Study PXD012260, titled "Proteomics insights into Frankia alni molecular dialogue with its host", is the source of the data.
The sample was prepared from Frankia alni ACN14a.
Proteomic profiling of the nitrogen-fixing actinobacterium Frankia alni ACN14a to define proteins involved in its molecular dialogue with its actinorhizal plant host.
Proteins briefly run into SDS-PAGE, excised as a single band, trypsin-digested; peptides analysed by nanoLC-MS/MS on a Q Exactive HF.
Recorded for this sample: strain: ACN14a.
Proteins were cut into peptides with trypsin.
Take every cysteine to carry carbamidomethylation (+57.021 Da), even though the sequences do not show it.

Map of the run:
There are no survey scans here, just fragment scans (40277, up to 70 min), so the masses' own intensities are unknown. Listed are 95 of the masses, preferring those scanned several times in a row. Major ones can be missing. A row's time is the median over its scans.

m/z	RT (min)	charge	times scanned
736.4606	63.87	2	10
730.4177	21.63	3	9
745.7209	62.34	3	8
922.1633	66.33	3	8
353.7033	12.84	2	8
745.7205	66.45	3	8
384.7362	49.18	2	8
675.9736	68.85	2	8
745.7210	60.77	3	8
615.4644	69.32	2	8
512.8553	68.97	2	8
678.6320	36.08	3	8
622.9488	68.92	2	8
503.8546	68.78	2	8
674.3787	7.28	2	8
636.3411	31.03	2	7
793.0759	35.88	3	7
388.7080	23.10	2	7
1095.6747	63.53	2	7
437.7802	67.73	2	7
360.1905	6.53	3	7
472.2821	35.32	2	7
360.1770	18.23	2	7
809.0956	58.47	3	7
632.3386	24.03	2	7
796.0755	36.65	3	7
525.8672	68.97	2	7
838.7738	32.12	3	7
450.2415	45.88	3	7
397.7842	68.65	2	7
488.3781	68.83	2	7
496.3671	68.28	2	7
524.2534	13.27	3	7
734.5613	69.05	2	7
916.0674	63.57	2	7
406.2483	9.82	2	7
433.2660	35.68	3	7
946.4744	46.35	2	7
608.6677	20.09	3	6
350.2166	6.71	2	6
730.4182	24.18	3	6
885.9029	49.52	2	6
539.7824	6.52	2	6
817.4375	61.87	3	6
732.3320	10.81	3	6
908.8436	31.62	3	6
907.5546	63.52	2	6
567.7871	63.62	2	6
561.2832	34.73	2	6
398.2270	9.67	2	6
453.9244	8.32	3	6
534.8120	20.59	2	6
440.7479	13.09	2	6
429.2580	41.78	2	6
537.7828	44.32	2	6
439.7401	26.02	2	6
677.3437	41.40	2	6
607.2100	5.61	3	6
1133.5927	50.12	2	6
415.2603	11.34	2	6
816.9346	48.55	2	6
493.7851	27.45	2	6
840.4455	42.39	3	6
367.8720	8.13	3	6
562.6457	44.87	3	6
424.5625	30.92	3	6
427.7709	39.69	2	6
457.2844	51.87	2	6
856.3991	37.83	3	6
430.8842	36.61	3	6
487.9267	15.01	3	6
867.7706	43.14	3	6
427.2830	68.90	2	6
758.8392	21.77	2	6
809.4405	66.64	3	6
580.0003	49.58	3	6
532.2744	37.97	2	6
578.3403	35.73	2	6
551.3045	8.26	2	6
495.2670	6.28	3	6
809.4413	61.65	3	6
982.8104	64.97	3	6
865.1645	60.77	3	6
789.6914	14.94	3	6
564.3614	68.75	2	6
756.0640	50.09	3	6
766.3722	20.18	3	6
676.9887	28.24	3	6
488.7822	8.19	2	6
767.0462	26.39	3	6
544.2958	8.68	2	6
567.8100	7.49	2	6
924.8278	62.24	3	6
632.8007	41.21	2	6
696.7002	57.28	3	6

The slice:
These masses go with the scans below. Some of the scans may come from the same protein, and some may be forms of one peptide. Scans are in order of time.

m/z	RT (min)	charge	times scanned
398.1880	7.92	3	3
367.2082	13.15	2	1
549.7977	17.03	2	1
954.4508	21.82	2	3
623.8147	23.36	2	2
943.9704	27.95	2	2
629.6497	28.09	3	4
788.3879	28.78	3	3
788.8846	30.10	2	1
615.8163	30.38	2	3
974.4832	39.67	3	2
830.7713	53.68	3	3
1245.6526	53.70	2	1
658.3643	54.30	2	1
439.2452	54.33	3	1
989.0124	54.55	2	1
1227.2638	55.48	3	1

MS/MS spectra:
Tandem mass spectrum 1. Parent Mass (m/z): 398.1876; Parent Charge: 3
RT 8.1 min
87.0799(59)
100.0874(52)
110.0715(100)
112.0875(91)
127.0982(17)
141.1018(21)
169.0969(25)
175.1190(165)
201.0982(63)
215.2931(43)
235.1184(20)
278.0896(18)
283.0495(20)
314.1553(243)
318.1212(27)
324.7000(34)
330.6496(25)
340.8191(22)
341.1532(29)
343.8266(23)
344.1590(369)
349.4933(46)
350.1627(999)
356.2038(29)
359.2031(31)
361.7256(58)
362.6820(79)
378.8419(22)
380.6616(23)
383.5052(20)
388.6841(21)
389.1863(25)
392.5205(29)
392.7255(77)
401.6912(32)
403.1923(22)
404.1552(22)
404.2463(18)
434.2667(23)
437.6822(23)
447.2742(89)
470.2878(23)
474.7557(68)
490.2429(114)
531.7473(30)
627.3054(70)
Peptide call: unknown

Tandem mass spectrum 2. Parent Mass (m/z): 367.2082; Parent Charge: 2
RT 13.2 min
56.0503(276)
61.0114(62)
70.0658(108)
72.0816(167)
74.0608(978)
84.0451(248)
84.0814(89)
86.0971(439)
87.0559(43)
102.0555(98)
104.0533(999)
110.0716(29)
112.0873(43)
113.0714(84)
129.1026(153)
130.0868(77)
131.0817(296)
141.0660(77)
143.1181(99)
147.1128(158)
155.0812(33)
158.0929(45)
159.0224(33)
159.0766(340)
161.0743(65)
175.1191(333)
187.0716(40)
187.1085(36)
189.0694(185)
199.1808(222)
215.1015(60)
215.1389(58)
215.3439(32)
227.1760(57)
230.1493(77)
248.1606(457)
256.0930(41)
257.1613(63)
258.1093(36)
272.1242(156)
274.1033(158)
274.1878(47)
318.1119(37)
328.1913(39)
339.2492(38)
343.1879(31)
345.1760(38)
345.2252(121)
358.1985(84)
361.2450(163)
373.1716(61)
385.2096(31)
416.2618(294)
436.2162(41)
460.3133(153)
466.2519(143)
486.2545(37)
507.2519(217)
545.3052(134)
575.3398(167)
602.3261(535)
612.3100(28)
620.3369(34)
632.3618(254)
Peptide call: TGDVITK (prob. 0.99)
Annotated peaks:
* 147.1128 = y1
* 248.1606 = y2
* 361.2450 = y3
* 460.3133 = y4
* 575.3398 = y5
* 632.3618 = y6
* 159.0766 = b2
* 274.1033 = b3
* 373.1716 = b4
* 486.2545 = b5
* 129.1026 = y1-18
* 130.0868 = y1-17
* 230.1493 = y2-18
* 141.0660 = b2-18
* 256.0930 = b3-18
* 74.0608 = a1
* 131.0817 = a2
* 345.1760 = a4
* 187.1085 = DV-28 internal
* 215.1015 = DV internal
* 215.1389 = IT internal
* 272.1242 = GDV internal
* 385.2096 = GDVI internal
* 72.0816 = Imm-V
* 84.0814 = Imm-K-17
* 86.0971 = Imm-L/I
Likely co-fragmented peptide: MGEAAVR/2 at m/z 367.19, with y1 175.1191, b2 189.0694, y2 274.1878, b3 318.1119, y3 345.2252, y4 416.2618, y5 545.3052, y6 602.3261

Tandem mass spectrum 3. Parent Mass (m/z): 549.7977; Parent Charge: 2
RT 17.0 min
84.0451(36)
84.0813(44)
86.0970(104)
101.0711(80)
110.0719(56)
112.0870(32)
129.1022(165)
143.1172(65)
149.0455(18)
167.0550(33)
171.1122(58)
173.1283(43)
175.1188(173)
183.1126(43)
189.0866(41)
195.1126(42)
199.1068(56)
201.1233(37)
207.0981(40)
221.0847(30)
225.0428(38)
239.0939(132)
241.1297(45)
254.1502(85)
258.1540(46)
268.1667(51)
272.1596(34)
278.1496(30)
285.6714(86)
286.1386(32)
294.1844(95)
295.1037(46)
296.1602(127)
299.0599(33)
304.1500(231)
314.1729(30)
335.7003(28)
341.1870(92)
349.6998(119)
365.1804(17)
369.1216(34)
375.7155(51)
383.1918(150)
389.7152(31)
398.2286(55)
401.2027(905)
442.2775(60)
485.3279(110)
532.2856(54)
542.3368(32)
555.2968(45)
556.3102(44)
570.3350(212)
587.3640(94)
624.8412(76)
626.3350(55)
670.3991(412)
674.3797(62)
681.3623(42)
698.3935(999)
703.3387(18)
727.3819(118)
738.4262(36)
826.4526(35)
Peptide call: TRLAQQPPTS (prob. 0.99)
Annotated peaks:
* 207.0981 = y2
* 304.1500 = y3
* 401.2027 = y4
* 258.1540 = b2
* 442.2775 = b4
* 570.3350 = b5
* 285.6714 = b5^2+
* 698.3935 = b6
* 349.6998 = b6^2+
* 398.2286 = b7^2+
* 189.0866 = y2-18
* 286.1386 = y3-18
* 383.1918 = y4-18
* 241.1297 = b2-17
* 681.3623 = b6-17
* 341.1870 = b6-17^2+
* 389.7152 = b7-17^2+
* 542.3368 = a5
* 670.3991 = a6
* 171.1122 = PT-28 internal
* 195.1126 = PP internal
* 199.1068 = PT internal
* 278.1496 = PPT-18 internal
* 296.1602 = PPT internal
* 84.0451 = Imm-Q-17
* 86.0970 = Imm-L/I
* 101.0711 = Imm-Q
* 112.0870 = Imm-R-17

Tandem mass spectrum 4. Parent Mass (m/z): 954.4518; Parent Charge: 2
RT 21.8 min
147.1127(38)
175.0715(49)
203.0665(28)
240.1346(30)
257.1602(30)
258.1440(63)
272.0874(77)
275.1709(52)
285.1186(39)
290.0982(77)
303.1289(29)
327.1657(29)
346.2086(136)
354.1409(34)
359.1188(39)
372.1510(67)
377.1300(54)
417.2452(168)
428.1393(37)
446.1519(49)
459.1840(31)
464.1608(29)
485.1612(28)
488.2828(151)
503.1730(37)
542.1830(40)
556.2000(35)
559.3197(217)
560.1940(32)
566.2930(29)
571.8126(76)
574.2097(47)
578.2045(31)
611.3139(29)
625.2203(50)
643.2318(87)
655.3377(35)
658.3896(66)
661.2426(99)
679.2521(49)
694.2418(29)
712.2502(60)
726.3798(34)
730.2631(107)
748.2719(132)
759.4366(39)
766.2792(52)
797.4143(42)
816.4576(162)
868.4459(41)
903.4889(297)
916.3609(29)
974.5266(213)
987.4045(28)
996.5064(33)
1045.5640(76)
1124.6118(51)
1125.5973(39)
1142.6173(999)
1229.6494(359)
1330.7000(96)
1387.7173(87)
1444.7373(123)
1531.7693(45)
Peptide call: SSDSSGGTSPAASGTVAAAAQK (prob. 0.99)
Annotated peaks:
* 147.1127 = y1
* 275.1709 = y2
* 346.2086 = y3
* 417.2452 = y4
* 488.2828 = y5
* 559.3197 = y6
* 658.3896 = y7
* 759.4366 = y8
* 816.4576 = y9
* 903.4889 = y10
* 974.5266 = y11
* 1045.5640 = y12
* 1142.6173 = y13
* 571.8126 = y13^2+
* 1229.6494 = y14
* 1330.7000 = y15
* 1387.7173 = y16
* 1444.7373 = y17
* 1531.7693 = y18
* 175.0715 = b2
* 290.0982 = b3
* 377.1300 = b4
* 464.1608 = b5
* 578.2045 = b7
* 679.2521 = b8
* 766.2792 = b9
* 257.1602 = y2-18
* 258.1440 = y2-17
* 1124.6118 = y13-18
* 1125.5973 = y13-17
* 272.0874 = b3-18
* 359.1188 = b4-18
* 446.1519 = b5-18
* 503.1730 = b6-18
* 560.1940 = b7-18
* 661.2426 = b8-18
* 748.2719 = b9-18
* 916.3609 = b11-18
* 987.4045 = b12-18
* 203.0665 = SD internal
* 240.1346 = PAA internal
* 303.1289 = SGGT internal
* 327.1657 = SPAA internal

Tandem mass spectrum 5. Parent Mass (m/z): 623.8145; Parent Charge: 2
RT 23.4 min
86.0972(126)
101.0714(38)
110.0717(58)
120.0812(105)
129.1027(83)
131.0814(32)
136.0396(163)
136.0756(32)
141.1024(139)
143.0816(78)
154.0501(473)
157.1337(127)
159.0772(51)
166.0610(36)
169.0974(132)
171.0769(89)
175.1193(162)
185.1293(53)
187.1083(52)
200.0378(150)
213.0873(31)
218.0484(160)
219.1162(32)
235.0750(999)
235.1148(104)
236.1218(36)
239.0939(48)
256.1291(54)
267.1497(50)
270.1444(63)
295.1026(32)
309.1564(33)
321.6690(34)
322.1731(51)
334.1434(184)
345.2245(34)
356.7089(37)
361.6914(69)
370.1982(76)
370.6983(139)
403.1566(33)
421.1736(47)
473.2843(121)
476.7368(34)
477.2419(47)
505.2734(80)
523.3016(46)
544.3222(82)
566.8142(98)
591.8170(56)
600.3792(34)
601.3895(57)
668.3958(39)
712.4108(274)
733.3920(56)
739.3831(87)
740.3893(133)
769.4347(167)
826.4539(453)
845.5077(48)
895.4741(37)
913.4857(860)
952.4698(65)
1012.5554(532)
Peptide call: SM[Oxidation]VSGGPAAGAGLR (prob. 0.99)
Annotated peaks:
* 175.1193 = y1
* 345.2245 = y3
* 473.2843 = y5
* 544.3222 = y6
* 712.4108 = y8
* 356.7089 = y8^2+
* 769.4347 = y9
* 826.4539 = y10
* 913.4857 = y11
* 1012.5554 = y12
* 235.0750 = b2
* 334.1434 = b3
* 421.1736 = b4
* 895.4741 = y11-18
* 171.0769 = b2-64
* 270.1444 = b3-64
* 591.8170 = precursor-64^2+
* 141.1024 = PA-28 internal
* 143.0816 = AA internal
* 169.0974 = PA internal
* 187.1083 = VS internal
* 86.0972 = Imm-L/I

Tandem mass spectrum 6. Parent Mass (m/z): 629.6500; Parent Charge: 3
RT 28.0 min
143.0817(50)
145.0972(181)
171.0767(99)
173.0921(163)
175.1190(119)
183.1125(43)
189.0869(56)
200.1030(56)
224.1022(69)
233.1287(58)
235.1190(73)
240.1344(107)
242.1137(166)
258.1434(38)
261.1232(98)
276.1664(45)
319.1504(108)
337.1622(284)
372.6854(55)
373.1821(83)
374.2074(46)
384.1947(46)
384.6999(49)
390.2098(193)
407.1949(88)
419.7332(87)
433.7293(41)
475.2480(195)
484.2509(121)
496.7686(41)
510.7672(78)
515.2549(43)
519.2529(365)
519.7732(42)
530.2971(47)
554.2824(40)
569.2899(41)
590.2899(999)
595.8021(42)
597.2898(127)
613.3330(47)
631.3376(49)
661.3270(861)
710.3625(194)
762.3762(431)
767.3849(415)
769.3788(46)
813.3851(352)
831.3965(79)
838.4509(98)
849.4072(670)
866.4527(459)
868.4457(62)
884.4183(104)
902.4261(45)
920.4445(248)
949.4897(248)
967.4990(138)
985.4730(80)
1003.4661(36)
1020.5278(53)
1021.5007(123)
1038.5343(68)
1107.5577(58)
Peptide call: AQHPYLGVTASTAAENTR (prob. 0.99)
Annotated peaks:
* 175.1190 = y1
* 276.1664 = y2
* 390.2098 = y3
* 519.2529 = y4
* 590.2899 = y5
* 661.3270 = y6
* 762.3762 = y7
* 849.4072 = y8
* 920.4445 = y9
* 1021.5007 = y10
* 200.1030 = b2
* 337.1622 = b3
* 710.3625 = b6
* 767.3849 = b7
* 384.1947 = b7^2+
* 866.4527 = b8
* 433.7293 = b8^2+
* 967.4990 = b9
* 484.2509 = b9^2+
* 1038.5343 = b10
* 519.7732 = b10^2+
* 373.1821 = y3-17
* 372.6854 = y7-18^2+
* 831.3965 = y8-18
* 902.4261 = y9-18
* 319.1504 = b3-18
* 949.4897 = b9-18
* 475.2480 = b9-18^2+
* 1020.5278 = b10-18
* 510.7672 = b10-18^2+
* 1107.5577 = b11-18
* 554.2824 = b11-18^2+
* 143.0817 = AA internal
* 145.0972 = TA-28 internal
* 171.0767 = ST-18 internal
* 173.0921 = TA internal
* 189.0869 = ST internal
* 233.1287 = PY-28 internal
* 235.1190 = HP internal
* 240.1344 = GVT-18 internal
* 258.1434 = GVT internal
* 261.1232 = PY internal
* 374.2074 = PYL internal
* 530.2971 = PYLGV internal

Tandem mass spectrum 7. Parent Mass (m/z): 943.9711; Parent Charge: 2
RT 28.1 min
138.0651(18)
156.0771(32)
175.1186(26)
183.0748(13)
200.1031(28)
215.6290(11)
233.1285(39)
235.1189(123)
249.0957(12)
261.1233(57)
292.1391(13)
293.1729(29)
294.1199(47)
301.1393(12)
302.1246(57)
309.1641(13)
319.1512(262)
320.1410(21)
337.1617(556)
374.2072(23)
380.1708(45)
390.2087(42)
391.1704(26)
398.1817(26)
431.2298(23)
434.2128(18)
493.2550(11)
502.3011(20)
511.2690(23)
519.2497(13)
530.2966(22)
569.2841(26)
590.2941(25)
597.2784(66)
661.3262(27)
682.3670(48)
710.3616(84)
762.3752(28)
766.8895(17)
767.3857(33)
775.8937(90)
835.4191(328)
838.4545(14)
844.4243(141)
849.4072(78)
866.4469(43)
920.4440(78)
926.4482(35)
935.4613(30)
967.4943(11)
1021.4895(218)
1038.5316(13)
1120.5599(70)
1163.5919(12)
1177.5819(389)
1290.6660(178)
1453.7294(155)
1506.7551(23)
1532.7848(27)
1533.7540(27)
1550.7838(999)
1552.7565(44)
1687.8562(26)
The same neutral mass as scan 6, in a different charge state and at about the same time. Recurring here: scan 6's y3, y4, y5, y6, y7, y8, y9 and y10.
Peptide call: AQHPYLGVTASTAAENTR (prob. 0.99)
Annotated peaks:
* 175.1186 = y1
* 390.2087 = y3
* 519.2497 = y4
* 590.2941 = y5
* 661.3262 = y6
* 762.3752 = y7
* 849.4072 = y8
* 920.4440 = y9
* 1021.4895 = y10
* 1120.5599 = y11
* 1177.5819 = y12
* 1290.6660 = y13
* 1453.7294 = y14
* 1550.7838 = y15
* 775.8937 = y15^2+
* 844.4243 = y16^2+
* 200.1031 = b2
* 337.1617 = b3
* 434.2128 = b4
* 597.2784 = b5
* 710.3616 = b6
* 767.3857 = b7
* 866.4469 = b8
* 967.4943 = b9
* 1038.5316 = b10
* 1532.7848 = y15-18
* 1533.7540 = y15-17
* 766.8895 = y15-18^2+
* 835.4191 = y16-18^2+
* 183.0748 = b2-17
* 319.1512 = b3-18
* 309.1641 = a3
* 569.2841 = a5
* 682.3670 = a6
* 838.4545 = a8
* 935.4613 = precursor-17^2+
* 233.1285 = PY-28 internal
* 235.1189 = HP internal
* 261.1233 = PY internal
* 374.2072 = PYL internal
* 398.1817 = HPY internal
* 431.2298 = PYLG internal
* 511.2690 = HPYL internal
* 530.2966 = PYLGV internal

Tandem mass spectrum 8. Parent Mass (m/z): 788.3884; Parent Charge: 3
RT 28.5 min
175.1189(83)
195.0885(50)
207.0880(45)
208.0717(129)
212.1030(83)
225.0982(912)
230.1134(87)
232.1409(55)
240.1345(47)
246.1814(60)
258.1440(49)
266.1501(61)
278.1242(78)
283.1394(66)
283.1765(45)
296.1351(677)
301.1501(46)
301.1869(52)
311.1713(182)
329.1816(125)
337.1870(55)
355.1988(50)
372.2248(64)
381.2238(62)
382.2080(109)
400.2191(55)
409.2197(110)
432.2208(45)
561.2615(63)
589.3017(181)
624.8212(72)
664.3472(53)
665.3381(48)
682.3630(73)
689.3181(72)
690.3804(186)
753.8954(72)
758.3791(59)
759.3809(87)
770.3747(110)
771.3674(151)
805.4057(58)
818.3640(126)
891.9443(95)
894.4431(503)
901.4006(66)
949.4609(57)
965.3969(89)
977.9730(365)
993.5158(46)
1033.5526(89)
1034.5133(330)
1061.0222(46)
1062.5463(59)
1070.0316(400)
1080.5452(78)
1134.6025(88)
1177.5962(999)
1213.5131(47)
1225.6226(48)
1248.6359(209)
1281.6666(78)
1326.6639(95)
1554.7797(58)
Peptide call: SHAIGDEVEVTYTRN[Deamidated]GQTGTVK (prob. 0.98)
Annotated peaks:
* 246.1814 = y2
* 690.3804 = y7
* 805.4057 = y8
* 1062.5463 = y10
* 1225.6226 = y11
* 1326.6639 = y12
* 1554.7797 = y14
* 891.9443 = y16^2+
* 949.4609 = y17^2+
* 977.9730 = y18^2+
* 1034.5133 = y19^2+
* 1070.0316 = y20^2+
* 759.3809 = y21^3+
* 225.0982 = b2
* 296.1351 = b3
* 409.2197 = b4
* 1061.0222 = y20-18^2+
* 207.0880 = b2-18
* 278.1242 = b3-18
* 771.3674 = b14-17^2+
* 381.2238 = a4
* 212.1030 = QT-18 internal
* 230.1134 = QT internal
* 240.1345 = GTV-18 internal
* 258.1440 = GTV internal

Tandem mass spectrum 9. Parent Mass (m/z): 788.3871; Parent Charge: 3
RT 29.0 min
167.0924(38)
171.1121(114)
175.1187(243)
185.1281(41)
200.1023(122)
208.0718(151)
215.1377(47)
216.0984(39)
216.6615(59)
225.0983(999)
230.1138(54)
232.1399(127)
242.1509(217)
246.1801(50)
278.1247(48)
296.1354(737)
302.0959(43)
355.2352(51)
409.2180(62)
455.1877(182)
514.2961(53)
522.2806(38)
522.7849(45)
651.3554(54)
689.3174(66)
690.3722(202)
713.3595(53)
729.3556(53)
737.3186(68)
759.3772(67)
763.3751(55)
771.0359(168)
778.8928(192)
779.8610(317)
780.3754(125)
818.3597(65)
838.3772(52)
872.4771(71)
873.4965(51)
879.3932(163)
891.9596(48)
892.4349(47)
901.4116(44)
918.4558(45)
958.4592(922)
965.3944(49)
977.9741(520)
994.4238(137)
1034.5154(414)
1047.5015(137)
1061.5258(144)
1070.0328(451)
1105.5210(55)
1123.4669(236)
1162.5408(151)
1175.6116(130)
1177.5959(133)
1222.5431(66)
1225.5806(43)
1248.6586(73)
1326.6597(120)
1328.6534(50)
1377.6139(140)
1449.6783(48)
Peptide call: SHAIGDEVEVTYTRN[Deamidated]GQTGTVK (prob. 0.40); or another sequence or form (prob. 0.60)
Annotated peaks:
* 246.1801 = y2
* 690.3722 = y7
* 1326.6597 = y12
* 713.3595 = y13^2+
* 891.9596 = y16^2+
* 977.9741 = y18^2+
* 1034.5154 = y19^2+
* 1070.0328 = y20^2+
* 759.3772 = y21^3+
* 225.0983 = b2
* 296.1354 = b3
* 409.2180 = b4
* 522.7849 = y10-18^2+
* 1061.5258 = y20-17^2+
* 278.1247 = b3-18
* 171.1121 = IG internal
* 185.1281 = AI internal
* 230.1138 = QT internal
* 242.1509 = AIG internal
* 302.0959 = GDE internal

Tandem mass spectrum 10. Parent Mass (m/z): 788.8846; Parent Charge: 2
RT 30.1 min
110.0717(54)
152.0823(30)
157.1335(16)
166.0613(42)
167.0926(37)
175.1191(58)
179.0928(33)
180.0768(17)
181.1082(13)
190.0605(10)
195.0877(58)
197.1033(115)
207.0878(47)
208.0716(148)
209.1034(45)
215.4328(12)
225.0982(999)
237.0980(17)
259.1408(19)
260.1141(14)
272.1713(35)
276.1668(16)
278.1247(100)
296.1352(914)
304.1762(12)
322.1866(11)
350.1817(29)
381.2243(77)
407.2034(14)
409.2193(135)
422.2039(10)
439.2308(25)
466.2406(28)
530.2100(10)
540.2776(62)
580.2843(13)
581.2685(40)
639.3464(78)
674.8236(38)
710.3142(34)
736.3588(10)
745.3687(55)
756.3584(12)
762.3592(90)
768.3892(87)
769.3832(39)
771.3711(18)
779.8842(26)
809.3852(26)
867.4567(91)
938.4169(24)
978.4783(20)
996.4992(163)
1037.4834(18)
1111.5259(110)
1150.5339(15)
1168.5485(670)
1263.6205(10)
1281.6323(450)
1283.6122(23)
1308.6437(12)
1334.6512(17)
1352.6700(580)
Against scan 8, this peptide measures about 786.39 Da lighter. Shared peaks include scan 8's b2, b3 and b4. Moved by the same mass: scan 8's y11 to 439.2308 (y3 here), y12 to 540.2776 (y4 here), y14 to 768.3892 (y6 here).
Peptide call: SHAIGDEVEVTYTR (prob. 0.99)
Annotated peaks:
* 175.1191 = y1
* 276.1668 = y2
* 439.2308 = y3
* 540.2776 = y4
* 639.3464 = y5
* 768.3892 = y6
* 867.4567 = y7
* 996.4992 = y8
* 1111.5259 = y9
* 1168.5485 = y10
* 1281.6323 = y11
* 1352.6700 = y12
* 745.3687 = y13^2+
* 225.0982 = b2
* 296.1352 = b3
* 409.2193 = b4
* 466.2406 = b5
* 581.2685 = b6
* 710.3142 = b7
* 809.3852 = b8
* 938.4169 = b9
* 1037.4834 = b10
* 259.1408 = y2-17
* 422.2039 = y3-17
* 1150.5339 = y10-18
* 1263.6205 = y11-18
* 1334.6512 = y12-18
* 736.3588 = y13-18^2+
* 207.0878 = b2-18
* 278.1247 = b3-18
* 197.1033 = a2
* 381.2243 = a4
* 779.8842 = precursor-18^2+
* 181.1082 = HA-28 internal
* 209.1034 = HA internal
* 322.1866 = HAI internal
* 110.0717 = Imm-H

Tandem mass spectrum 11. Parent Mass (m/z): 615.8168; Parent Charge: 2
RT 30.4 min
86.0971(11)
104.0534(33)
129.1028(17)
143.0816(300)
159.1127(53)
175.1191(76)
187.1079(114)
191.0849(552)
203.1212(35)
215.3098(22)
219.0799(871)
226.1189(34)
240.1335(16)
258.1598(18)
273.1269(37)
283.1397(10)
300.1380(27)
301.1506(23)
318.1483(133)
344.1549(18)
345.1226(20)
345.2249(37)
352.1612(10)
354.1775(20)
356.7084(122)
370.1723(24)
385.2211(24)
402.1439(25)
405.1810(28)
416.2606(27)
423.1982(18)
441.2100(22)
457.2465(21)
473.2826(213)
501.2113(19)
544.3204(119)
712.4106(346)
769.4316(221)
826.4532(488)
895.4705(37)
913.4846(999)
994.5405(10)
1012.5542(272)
Relative to scan 5, the neutral mass is about 16.00 Da lighter. Shared peaks include scan 5's y5, y6, y8, y8^2+, y9, y10, y11 and y12. Shifted by that mass: that scan's b2 to 219.0799, b3 to 318.1483, b4 to 405.1810.
Peptide call: SMVSGGPAAGAGLR (prob. 0.99)
Annotated peaks:
* 175.1191 = y1
* 345.2249 = y3
* 416.2606 = y4
* 473.2826 = y5
* 544.3204 = y6
* 712.4106 = y8
* 356.7084 = y8^2+
* 769.4316 = y9
* 385.2211 = y9^2+
* 826.4532 = y10
* 913.4846 = y11
* 457.2465 = y11^2+
* 1012.5542 = y12
* 219.0799 = b2
* 318.1483 = b3
* 405.1810 = b4
* 895.4705 = y11-18
* 994.5405 = y12-18
* 300.1380 = b3-18
* 501.2113 = b6-18
* 191.0849 = a2
* 143.0816 = AA internal
* 159.1127 = VS-28 internal
* 187.1079 = VS internal
* 226.1189 = GPA internal
* 240.1335 = PAA internal
* 283.1397 = GGPA internal
* 301.1506 = VSGG internal
* 86.0971 = Imm-L/I
* 104.0534 = Imm-M

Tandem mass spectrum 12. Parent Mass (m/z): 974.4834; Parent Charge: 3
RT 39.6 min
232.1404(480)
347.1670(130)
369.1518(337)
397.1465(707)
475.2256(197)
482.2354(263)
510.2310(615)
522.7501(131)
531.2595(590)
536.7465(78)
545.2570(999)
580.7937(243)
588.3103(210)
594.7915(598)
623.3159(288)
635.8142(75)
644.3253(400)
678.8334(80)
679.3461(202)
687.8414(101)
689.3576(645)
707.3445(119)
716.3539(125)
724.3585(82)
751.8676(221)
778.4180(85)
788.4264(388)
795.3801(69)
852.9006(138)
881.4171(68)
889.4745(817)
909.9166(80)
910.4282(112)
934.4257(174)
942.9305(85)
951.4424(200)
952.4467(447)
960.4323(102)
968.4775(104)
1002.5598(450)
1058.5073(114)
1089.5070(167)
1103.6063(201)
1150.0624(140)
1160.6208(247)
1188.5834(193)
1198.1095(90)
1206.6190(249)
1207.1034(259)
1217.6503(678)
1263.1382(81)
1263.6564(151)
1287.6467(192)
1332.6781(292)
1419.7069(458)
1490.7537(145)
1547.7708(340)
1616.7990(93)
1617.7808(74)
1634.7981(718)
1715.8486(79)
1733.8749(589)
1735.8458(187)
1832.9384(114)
Peptide call: SDGHILTNNHVVSGASDGGTLTVTLQDGR (prob. 0.99)
Annotated peaks:
* 232.1404 = y2
* 347.1670 = y3
* 475.2256 = y4
* 588.3103 = y5
* 689.3576 = y6
* 788.4264 = y7
* 889.4745 = y8
* 1002.5598 = y9
* 1103.6063 = y10
* 1160.6208 = y11
* 1217.6503 = y12
* 1332.6781 = y13
* 1419.7069 = y14
* 1490.7537 = y15
* 1547.7708 = y16
* 1634.7981 = y17
* 1733.8749 = y18
* 1832.9384 = y19
* 1150.0624 = y23^2+
* 1206.6190 = y24^2+
* 1263.1382 = y25^2+
* 397.1465 = b4
* 510.2310 = b5
* 623.3159 = b6
* 724.3585 = b7
* 952.4467 = b9
* 1089.5070 = b10
* 545.2570 = b10^2+
* 1188.5834 = b11
* 594.7915 = b11^2+
* 1287.6467 = b12
* 644.3253 = b12^2+
* 687.8414 = b13^2+
* 716.3539 = b14^2+
* 751.8676 = b15^2+
* 795.3801 = b16^2+
* 852.9006 = b17^2+
* 881.4171 = b18^2+
* 909.9166 = b19^2+
* 1616.7990 = y17-18
* 1617.7808 = y17-17
* 1715.8486 = y18-18
* 1198.1095 = y24-17^2+
* 536.7465 = b10-17^2+
* 635.8142 = b12-17^2+
* 678.8334 = b13-18^2+
* 707.3445 = b14-18^2+
* 951.4424 = b20-18^2+
* 1058.5073 = b22-18^2+
* 369.1518 = a4
* 482.2354 = a5
* 968.4775 = precursor-18^3+

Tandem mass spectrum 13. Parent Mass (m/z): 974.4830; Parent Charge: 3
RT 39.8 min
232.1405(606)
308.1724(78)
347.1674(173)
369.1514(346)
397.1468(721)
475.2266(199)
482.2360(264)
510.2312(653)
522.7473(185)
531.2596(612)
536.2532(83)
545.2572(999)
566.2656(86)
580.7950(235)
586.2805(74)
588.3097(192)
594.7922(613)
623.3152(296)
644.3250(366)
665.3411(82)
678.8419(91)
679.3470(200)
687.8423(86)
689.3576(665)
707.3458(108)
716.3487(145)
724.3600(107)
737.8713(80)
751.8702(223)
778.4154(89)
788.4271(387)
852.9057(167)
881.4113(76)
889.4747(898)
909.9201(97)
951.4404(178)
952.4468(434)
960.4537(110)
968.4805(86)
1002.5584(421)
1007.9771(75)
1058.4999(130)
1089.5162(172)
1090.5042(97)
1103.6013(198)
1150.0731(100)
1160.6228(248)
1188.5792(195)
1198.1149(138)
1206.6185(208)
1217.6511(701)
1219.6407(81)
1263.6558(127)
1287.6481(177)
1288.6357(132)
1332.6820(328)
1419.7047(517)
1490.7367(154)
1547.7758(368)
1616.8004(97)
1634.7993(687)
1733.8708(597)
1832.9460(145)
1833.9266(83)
Same precursor as scan 12 and at about the same time. The peaks in common include that scan's y14, y15, y16, y17, y18, y19, y23^2+ and y24^2+.
Peptide call: SDGHILTNNHVVSGASDGGTLTVTLQDGR (prob. 0.99)
Annotated peaks:
* 232.1405 = y2
* 347.1674 = y3
* 475.2266 = y4
* 588.3097 = y5
* 689.3576 = y6
* 788.4271 = y7
* 889.4747 = y8
* 1002.5584 = y9
* 1103.6013 = y10
* 1160.6228 = y11
* 1217.6511 = y12
* 1332.6820 = y13
* 1419.7047 = y14
* 1490.7367 = y15
* 1547.7758 = y16
* 1634.7993 = y17
* 1733.8708 = y18
* 1832.9460 = y19
* 1150.0731 = y23^2+
* 1206.6185 = y24^2+
* 397.1468 = b4
* 510.2312 = b5
* 623.3152 = b6
* 724.3600 = b7
* 952.4468 = b9
* 1089.5162 = b10
* 545.2572 = b10^2+
* 1188.5792 = b11
* 594.7922 = b11^2+
* 1287.6481 = b12
* 644.3250 = b12^2+
* 687.8423 = b13^2+
* 716.3487 = b14^2+
* 751.8702 = b15^2+
* 852.9057 = b17^2+
* 881.4113 = b18^2+
* 909.9201 = b19^2+
* 960.4537 = b20^2+
* 1616.8004 = y17-18
* 536.2532 = b10-18^2+
* 586.2805 = b11-17^2+
* 678.8419 = b13-18^2+
* 707.3458 = b14-18^2+
* 951.4404 = b20-18^2+
* 1007.9771 = b21-18^2+
* 1058.4999 = b22-18^2+
* 369.1514 = a4
* 482.2360 = a5
* 968.4805 = precursor-18^3+
* 308.1724 = GHI internal

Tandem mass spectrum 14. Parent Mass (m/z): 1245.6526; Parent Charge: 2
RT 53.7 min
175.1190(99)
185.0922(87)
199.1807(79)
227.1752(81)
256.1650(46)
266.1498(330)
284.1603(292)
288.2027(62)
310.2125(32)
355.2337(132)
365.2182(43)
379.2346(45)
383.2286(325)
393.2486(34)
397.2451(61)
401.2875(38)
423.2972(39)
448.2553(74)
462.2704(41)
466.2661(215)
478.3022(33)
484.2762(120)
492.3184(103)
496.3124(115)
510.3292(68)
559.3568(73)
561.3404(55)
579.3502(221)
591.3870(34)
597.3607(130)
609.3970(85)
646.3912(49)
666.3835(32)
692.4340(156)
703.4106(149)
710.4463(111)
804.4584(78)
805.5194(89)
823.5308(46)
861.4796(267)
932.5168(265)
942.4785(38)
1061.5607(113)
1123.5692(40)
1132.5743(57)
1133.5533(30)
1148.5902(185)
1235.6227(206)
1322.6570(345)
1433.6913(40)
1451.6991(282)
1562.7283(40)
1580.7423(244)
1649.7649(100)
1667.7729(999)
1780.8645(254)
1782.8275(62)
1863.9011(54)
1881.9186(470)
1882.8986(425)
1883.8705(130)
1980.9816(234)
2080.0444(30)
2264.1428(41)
Peptide call: ILPSVVTISEESSSEAGTGSGTIIR (prob. 0.99)
Annotated peaks:
* 175.1190 = y1
* 288.2027 = y2
* 401.2875 = y3
* 559.3568 = y5
* 646.3912 = y6
* 703.4106 = y7
* 804.4584 = y8
* 861.4796 = y9
* 932.5168 = y10
* 1061.5607 = y11
* 1148.5902 = y12
* 1235.6227 = y13
* 1322.6570 = y14
* 1451.6991 = y15
* 1580.7423 = y16
* 1667.7729 = y17
* 1780.8645 = y18
* 1881.9186 = y19
* 1980.9816 = y20
* 2080.0444 = y21
* 2264.1428 = y23
* 1132.5743 = y23^2+
* 227.1752 = b2
* 510.3292 = b5
* 609.3970 = b6
* 710.4463 = b7
* 823.5308 = b8
* 1433.6913 = y15-18
* 1562.7283 = y16-18
* 1649.7649 = y17-18
* 1863.9011 = y19-18
* 1123.5692 = y23-18^2+
* 393.2486 = b4-18
* 492.3184 = b5-18
* 591.3870 = b6-18
* 692.4340 = b7-18
* 805.5194 = b8-18
* 199.1807 = a2
* 185.0922 = PS internal
* 266.1498 = PSV-18 internal
* 284.1603 = PSV internal
* 383.2286 = PSVV internal
* 397.2451 = LPSV internal
* 484.2762 = PSVVT internal
* 597.3607 = PSVVTI internal

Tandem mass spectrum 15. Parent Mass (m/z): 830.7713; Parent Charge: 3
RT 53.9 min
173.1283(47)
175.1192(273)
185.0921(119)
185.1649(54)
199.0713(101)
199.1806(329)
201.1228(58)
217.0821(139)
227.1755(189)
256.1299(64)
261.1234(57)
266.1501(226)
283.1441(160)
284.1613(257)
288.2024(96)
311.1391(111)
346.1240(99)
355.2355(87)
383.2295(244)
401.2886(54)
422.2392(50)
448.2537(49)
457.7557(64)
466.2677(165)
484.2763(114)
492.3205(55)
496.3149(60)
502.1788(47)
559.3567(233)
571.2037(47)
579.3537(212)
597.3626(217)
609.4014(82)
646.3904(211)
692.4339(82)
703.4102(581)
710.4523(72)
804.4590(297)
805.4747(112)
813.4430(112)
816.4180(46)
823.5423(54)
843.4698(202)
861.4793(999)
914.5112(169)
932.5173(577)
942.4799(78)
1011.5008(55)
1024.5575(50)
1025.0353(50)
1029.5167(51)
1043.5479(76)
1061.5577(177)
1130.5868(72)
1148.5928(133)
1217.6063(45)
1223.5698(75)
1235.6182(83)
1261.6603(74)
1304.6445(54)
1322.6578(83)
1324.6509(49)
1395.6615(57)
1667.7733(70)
The same neutral mass as scan 14, at another charge and at about the same time. The peaks in common include that scan's y8, y9, y10, y11, y12, y13, y14 and y17.
Peptide call: ILPSVVTISEESSSEAGTGSGTIIR (prob. 0.99)
Annotated peaks:
* 175.1192 = y1
* 288.2024 = y2
* 401.2886 = y3
* 559.3567 = y5
* 646.3904 = y6
* 703.4102 = y7
* 804.4590 = y8
* 861.4793 = y9
* 932.5173 = y10
* 1061.5577 = y11
* 1148.5928 = y12
* 1235.6182 = y13
* 1322.6578 = y14
* 1667.7733 = y17
* 227.1755 = b2
* 609.4014 = b6
* 710.4523 = b7
* 843.4698 = y9-18
* 422.2392 = y9-18^2+
* 914.5112 = y10-18
* 457.7557 = y10-18^2+
* 1043.5479 = y11-18
* 1130.5868 = y12-18
* 1217.6063 = y13-18
* 1304.6445 = y14-18
* 492.3205 = b5-18
* 692.4339 = b7-18
* 199.1806 = a2
* 173.1283 = VT-28 internal
* 185.0921 = PS internal
* 199.0713 = SE-18 internal
* 201.1228 = VT internal
* 217.0821 = SE internal
* 266.1501 = PSV-18 internal
* 284.1613 = PSV internal
* 346.1240 = SEE internal
* 383.2295 = PSVV internal
* 484.2763 = PSVVT internal
* 597.3626 = PSVVTI internal

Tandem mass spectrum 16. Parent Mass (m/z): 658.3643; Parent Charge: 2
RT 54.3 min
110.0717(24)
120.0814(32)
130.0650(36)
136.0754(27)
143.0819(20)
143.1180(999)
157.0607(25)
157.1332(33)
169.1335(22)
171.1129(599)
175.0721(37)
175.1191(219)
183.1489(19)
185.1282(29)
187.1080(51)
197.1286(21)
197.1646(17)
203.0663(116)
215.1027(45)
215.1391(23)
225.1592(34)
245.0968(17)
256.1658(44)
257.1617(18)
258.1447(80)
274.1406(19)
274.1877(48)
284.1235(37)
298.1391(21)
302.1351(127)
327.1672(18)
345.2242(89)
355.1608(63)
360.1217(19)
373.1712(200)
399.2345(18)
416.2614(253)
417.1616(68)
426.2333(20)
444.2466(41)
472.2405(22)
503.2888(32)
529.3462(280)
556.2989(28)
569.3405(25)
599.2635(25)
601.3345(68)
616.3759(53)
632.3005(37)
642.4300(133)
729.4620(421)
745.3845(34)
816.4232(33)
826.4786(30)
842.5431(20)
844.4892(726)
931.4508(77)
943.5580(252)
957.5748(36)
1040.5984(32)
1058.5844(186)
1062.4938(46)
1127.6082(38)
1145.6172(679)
Peptide call: AVSDVDSLIAAVR (prob. 0.99)
Annotated peaks:
* 175.1191 = y1
* 274.1877 = y2
* 345.2242 = y3
* 416.2614 = y4
* 529.3462 = y5
* 642.4300 = y6
* 729.4620 = y7
* 844.4892 = y8
* 943.5580 = y9
* 1058.5844 = y10
* 1145.6172 = y11
* 171.1129 = b2
* 258.1447 = b3
* 373.1712 = b4
* 472.2405 = b5
* 257.1617 = y2-17
* 399.2345 = y4-17
* 826.4786 = y8-18
* 1127.6082 = y11-18
* 355.1608 = b4-18
* 143.1180 = a2
* 444.2466 = a5
* 143.0819 = AA internal
* 157.1332 = IA-28 internal
* 175.0721 = SD-28 internal
* 185.1282 = IA internal
* 187.1080 = VS internal
* 203.0663 = SD internal
* 215.1027 = DV internal
* 256.1658 = IAA internal
* 284.1235 = VSD-18 internal
* 302.1351 = VSD internal
* 417.1616 = SDVD internal

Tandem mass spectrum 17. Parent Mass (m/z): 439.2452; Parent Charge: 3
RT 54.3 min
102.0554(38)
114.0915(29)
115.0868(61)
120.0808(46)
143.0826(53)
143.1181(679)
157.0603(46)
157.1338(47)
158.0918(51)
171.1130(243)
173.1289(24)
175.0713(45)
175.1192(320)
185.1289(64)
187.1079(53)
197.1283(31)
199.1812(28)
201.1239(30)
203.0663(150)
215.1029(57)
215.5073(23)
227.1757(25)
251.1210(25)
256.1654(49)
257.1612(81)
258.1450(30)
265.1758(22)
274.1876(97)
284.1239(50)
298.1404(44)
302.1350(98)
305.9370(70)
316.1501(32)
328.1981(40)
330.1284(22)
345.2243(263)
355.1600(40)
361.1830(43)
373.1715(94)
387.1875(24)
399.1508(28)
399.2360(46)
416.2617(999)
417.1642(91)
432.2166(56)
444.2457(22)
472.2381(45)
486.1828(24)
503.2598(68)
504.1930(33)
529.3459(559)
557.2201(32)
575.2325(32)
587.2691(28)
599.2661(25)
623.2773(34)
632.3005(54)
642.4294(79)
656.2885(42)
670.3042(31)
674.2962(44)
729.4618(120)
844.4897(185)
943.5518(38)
Same neutral mass as scan 16, in a different charge state and at about the same time. Recurring here: scan 16's y2, y3, y4, y5, y6, y7, y8 and y9.
Peptide call: AVSDVDSLIAAVR (prob. 0.99)
Annotated peaks:
* 175.1192 = y1
* 274.1876 = y2
* 345.2243 = y3
* 416.2617 = y4
* 529.3459 = y5
* 265.1758 = y5^2+
* 642.4294 = y6
* 729.4618 = y7
* 844.4897 = y8
* 943.5518 = y9
* 171.1130 = b2
* 258.1450 = b3
* 373.1715 = b4
* 472.2381 = b5
* 587.2691 = b6
* 674.2962 = b7
* 158.0918 = y1-17
* 257.1612 = y2-17
* 328.1981 = y3-17
* 399.2360 = y4-17
* 355.1600 = b4-18
* 656.2885 = b7-18
* 143.1181 = a2
* 444.2457 = a5
* 115.0868 = AA-28 internal
* 143.0826 = AA internal
* 157.1338 = IA-28 internal
* 173.1289 = SL-28 internal
* 175.0713 = SD-28 internal
* 185.1289 = IA internal
* 187.1079 = VS internal
* 199.1812 = LI-28 internal
* 201.1239 = SL internal
* 203.0663 = SD internal
* 215.1029 = DV internal
* 227.1757 = LI internal
* 256.1654 = IAA internal
* 284.1239 = VSD-18 internal
* 298.1404 = DSL-18 internal
* 302.1350 = VSD internal
* 316.1501 = DSL internal
* 330.1284 = DVD internal
* 417.1642 = SDVD internal

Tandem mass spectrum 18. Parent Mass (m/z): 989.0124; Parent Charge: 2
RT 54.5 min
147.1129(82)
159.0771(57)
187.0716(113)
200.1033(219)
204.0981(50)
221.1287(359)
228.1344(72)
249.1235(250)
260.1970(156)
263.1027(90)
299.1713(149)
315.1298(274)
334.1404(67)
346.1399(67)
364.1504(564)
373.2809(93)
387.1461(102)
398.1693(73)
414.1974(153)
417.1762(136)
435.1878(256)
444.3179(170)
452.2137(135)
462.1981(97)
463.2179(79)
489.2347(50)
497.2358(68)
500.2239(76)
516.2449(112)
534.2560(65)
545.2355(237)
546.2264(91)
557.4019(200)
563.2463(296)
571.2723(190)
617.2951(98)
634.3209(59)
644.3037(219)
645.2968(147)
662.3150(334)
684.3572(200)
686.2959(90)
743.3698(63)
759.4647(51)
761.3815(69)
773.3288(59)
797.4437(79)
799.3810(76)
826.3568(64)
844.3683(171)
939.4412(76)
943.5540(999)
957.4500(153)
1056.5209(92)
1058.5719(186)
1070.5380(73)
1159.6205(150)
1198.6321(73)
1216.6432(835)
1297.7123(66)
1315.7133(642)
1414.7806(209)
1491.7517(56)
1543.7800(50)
Peptide call: TFDAQVVGTDPSSDLAIIK (prob. 0.99)
Annotated peaks:
* 147.1129 = y1
* 260.1970 = y2
* 373.2809 = y3
* 444.3179 = y4
* 557.4019 = y5
* 759.4647 = y7
* 943.5540 = y9
* 1058.5719 = y10
* 1159.6205 = y11
* 1216.6432 = y12
* 1315.7133 = y13
* 1414.7806 = y14
* 249.1235 = b2
* 364.1504 = b3
* 435.1878 = b4
* 563.2463 = b5
* 662.3150 = b6
* 761.3815 = b7
* 1198.6321 = y12-18
* 346.1399 = b3-18
* 417.1762 = b4-18
* 545.2355 = b5-18
* 644.3037 = b6-18
* 743.3698 = b7-18
* 221.1287 = a2
* 634.3209 = a6
* 159.0771 = GT internal
* 187.0716 = DA internal
* 200.1033 = AQ internal
* 228.1344 = QV internal
* 263.1027 = FD internal
* 299.1713 = AQV internal
* 315.1298 = DAQ internal
* 334.1404 = FDA internal
* 414.1974 = DAQV internal
* 462.1981 = FDAQ internal
* 571.2723 = PSSDLA internal

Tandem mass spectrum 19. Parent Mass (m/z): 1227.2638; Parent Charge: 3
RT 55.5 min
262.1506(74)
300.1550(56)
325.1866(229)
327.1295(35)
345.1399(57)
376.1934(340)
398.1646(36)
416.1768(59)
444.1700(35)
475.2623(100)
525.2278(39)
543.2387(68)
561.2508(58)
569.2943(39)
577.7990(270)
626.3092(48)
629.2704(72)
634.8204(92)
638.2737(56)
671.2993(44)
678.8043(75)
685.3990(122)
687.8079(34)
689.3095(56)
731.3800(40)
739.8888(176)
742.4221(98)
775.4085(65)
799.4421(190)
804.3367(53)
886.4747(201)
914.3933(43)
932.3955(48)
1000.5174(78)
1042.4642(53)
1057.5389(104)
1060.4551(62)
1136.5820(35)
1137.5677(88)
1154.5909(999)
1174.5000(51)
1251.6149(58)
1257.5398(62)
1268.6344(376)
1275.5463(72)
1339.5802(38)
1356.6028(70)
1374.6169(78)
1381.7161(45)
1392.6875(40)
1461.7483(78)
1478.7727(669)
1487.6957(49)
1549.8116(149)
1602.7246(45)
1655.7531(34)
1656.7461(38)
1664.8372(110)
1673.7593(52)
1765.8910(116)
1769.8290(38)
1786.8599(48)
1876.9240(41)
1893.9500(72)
Peptide call: TGDSTVQDQQNTVLDAIQTDAPINPGNSGGPLVNSR (prob. 0.99)
Annotated peaks:
* 262.1506 = y2
* 376.1934 = y3
* 475.2623 = y4
* 685.3990 = y6
* 742.4221 = y7
* 799.4421 = y8
* 886.4747 = y9
* 1000.5174 = y10
* 1057.5389 = y11
* 1154.5909 = y12
* 577.7990 = y12^2+
* 1268.6344 = y13
* 634.8204 = y13^2+
* 1381.7161 = y14
* 1478.7727 = y15
* 739.8888 = y15^2+
* 1549.8116 = y16
* 775.4085 = y16^2+
* 1664.8372 = y17
* 1765.8910 = y18
* 1893.9500 = y19
* 561.2508 = b6
* 689.3095 = b7
* 804.3367 = b8
* 932.3955 = b9
* 1060.4551 = b10
* 1174.5000 = b11
* 1275.5463 = b12
* 1374.6169 = b13
* 1487.6957 = b14
* 1602.7246 = b15
* 1673.7593 = b16
* 1786.8599 = b17
* 1136.5820 = y12-18
* 1137.5677 = y12-17
* 1251.6149 = y13-17
* 626.3092 = y13-17^2+
* 1461.7483 = y15-17
* 731.3800 = y15-17^2+
* 1876.9240 = y19-17
* 444.1700 = b5-18
* 543.2387 = b6-18
* 671.2993 = b7-18
* 914.3933 = b9-18
* 1257.5398 = b12-18
* 1356.6028 = b13-18
* 1655.7531 = b16-18
* 1656.7461 = b16-17
* 1769.8290 = b17-17
* 300.1550 = LDA internal
* 325.1866 = PIN internal
* 327.1295 = QTD-18 internal
* 345.1399 = QTD internal
* 416.1768 = QTDA internal

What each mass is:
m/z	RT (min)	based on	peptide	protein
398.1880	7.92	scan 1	unlabelled	-
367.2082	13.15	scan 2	TGDVITK	Serine protease, heat shock protein (Q0RUG4)
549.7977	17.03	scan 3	TRLAQQPPTS	Serine protease, heat shock protein (Q0RUG4)
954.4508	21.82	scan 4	SSDSSGGTSPAASGTVAAAAQK	Serine protease, heat shock protein (Q0RUG4)
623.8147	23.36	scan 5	SM[Oxidation]VSGGPAAGAGLR	Serine protease, heat shock protein (Q0RUG4)
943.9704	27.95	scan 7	AQHPYLGVTASTAAENTR	Serine protease, heat shock protein (Q0RUG4)
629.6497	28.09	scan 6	AQHPYLGVTASTAAENTR	Serine protease, heat shock protein (Q0RUG4)
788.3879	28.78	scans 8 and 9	SHAIGDEVEVTYTRN[Deamidated]GQTGTVK	Serine protease, heat shock protein (Q0RUG4)
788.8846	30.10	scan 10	SHAIGDEVEVTYTR	Serine protease, heat shock protein (Q0RUG4)
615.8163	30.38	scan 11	SMVSGGPAAGAGLR	Serine protease, heat shock protein (Q0RUG4)
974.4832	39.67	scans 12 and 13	SDGHILTNNHVVSGASDGGTLTVTLQDGR	Serine protease, heat shock protein (Q0RUG4)
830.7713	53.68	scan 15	ILPSVVTISEESSSEAGTGSGTIIR	Serine protease, heat shock protein (Q0RUG4)
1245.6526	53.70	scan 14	ILPSVVTISEESSSEAGTGSGTIIR	Serine protease, heat shock protein (Q0RUG4)
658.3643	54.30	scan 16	AVSDVDSLIAAVR	Serine protease, heat shock protein (Q0RUG4)
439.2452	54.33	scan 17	AVSDVDSLIAAVR	Serine protease, heat shock protein (Q0RUG4)
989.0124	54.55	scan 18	TFDAQVVGTDPSSDLAIIK	Serine protease, heat shock protein (Q0RUG4)
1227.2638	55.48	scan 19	TGDSTVQDQQNTVLDAIQTDAPINPGNSGGPLVNSR	Serine protease, heat shock protein (Q0RUG4)

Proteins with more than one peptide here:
- Scans 2, 3, 4, 5, 6, 7, 8, 10, 11, 12, 13, 14, 15, 16, 17, 18 and 19: 12 peptides of Serine protease, heat shock protein (FRAAL0094, Q0RUG4). These scans cover residues 40-134, 184-219, 273-290, 303-323 and 328-372 of its 372 residues. Scan 9 may belong here too.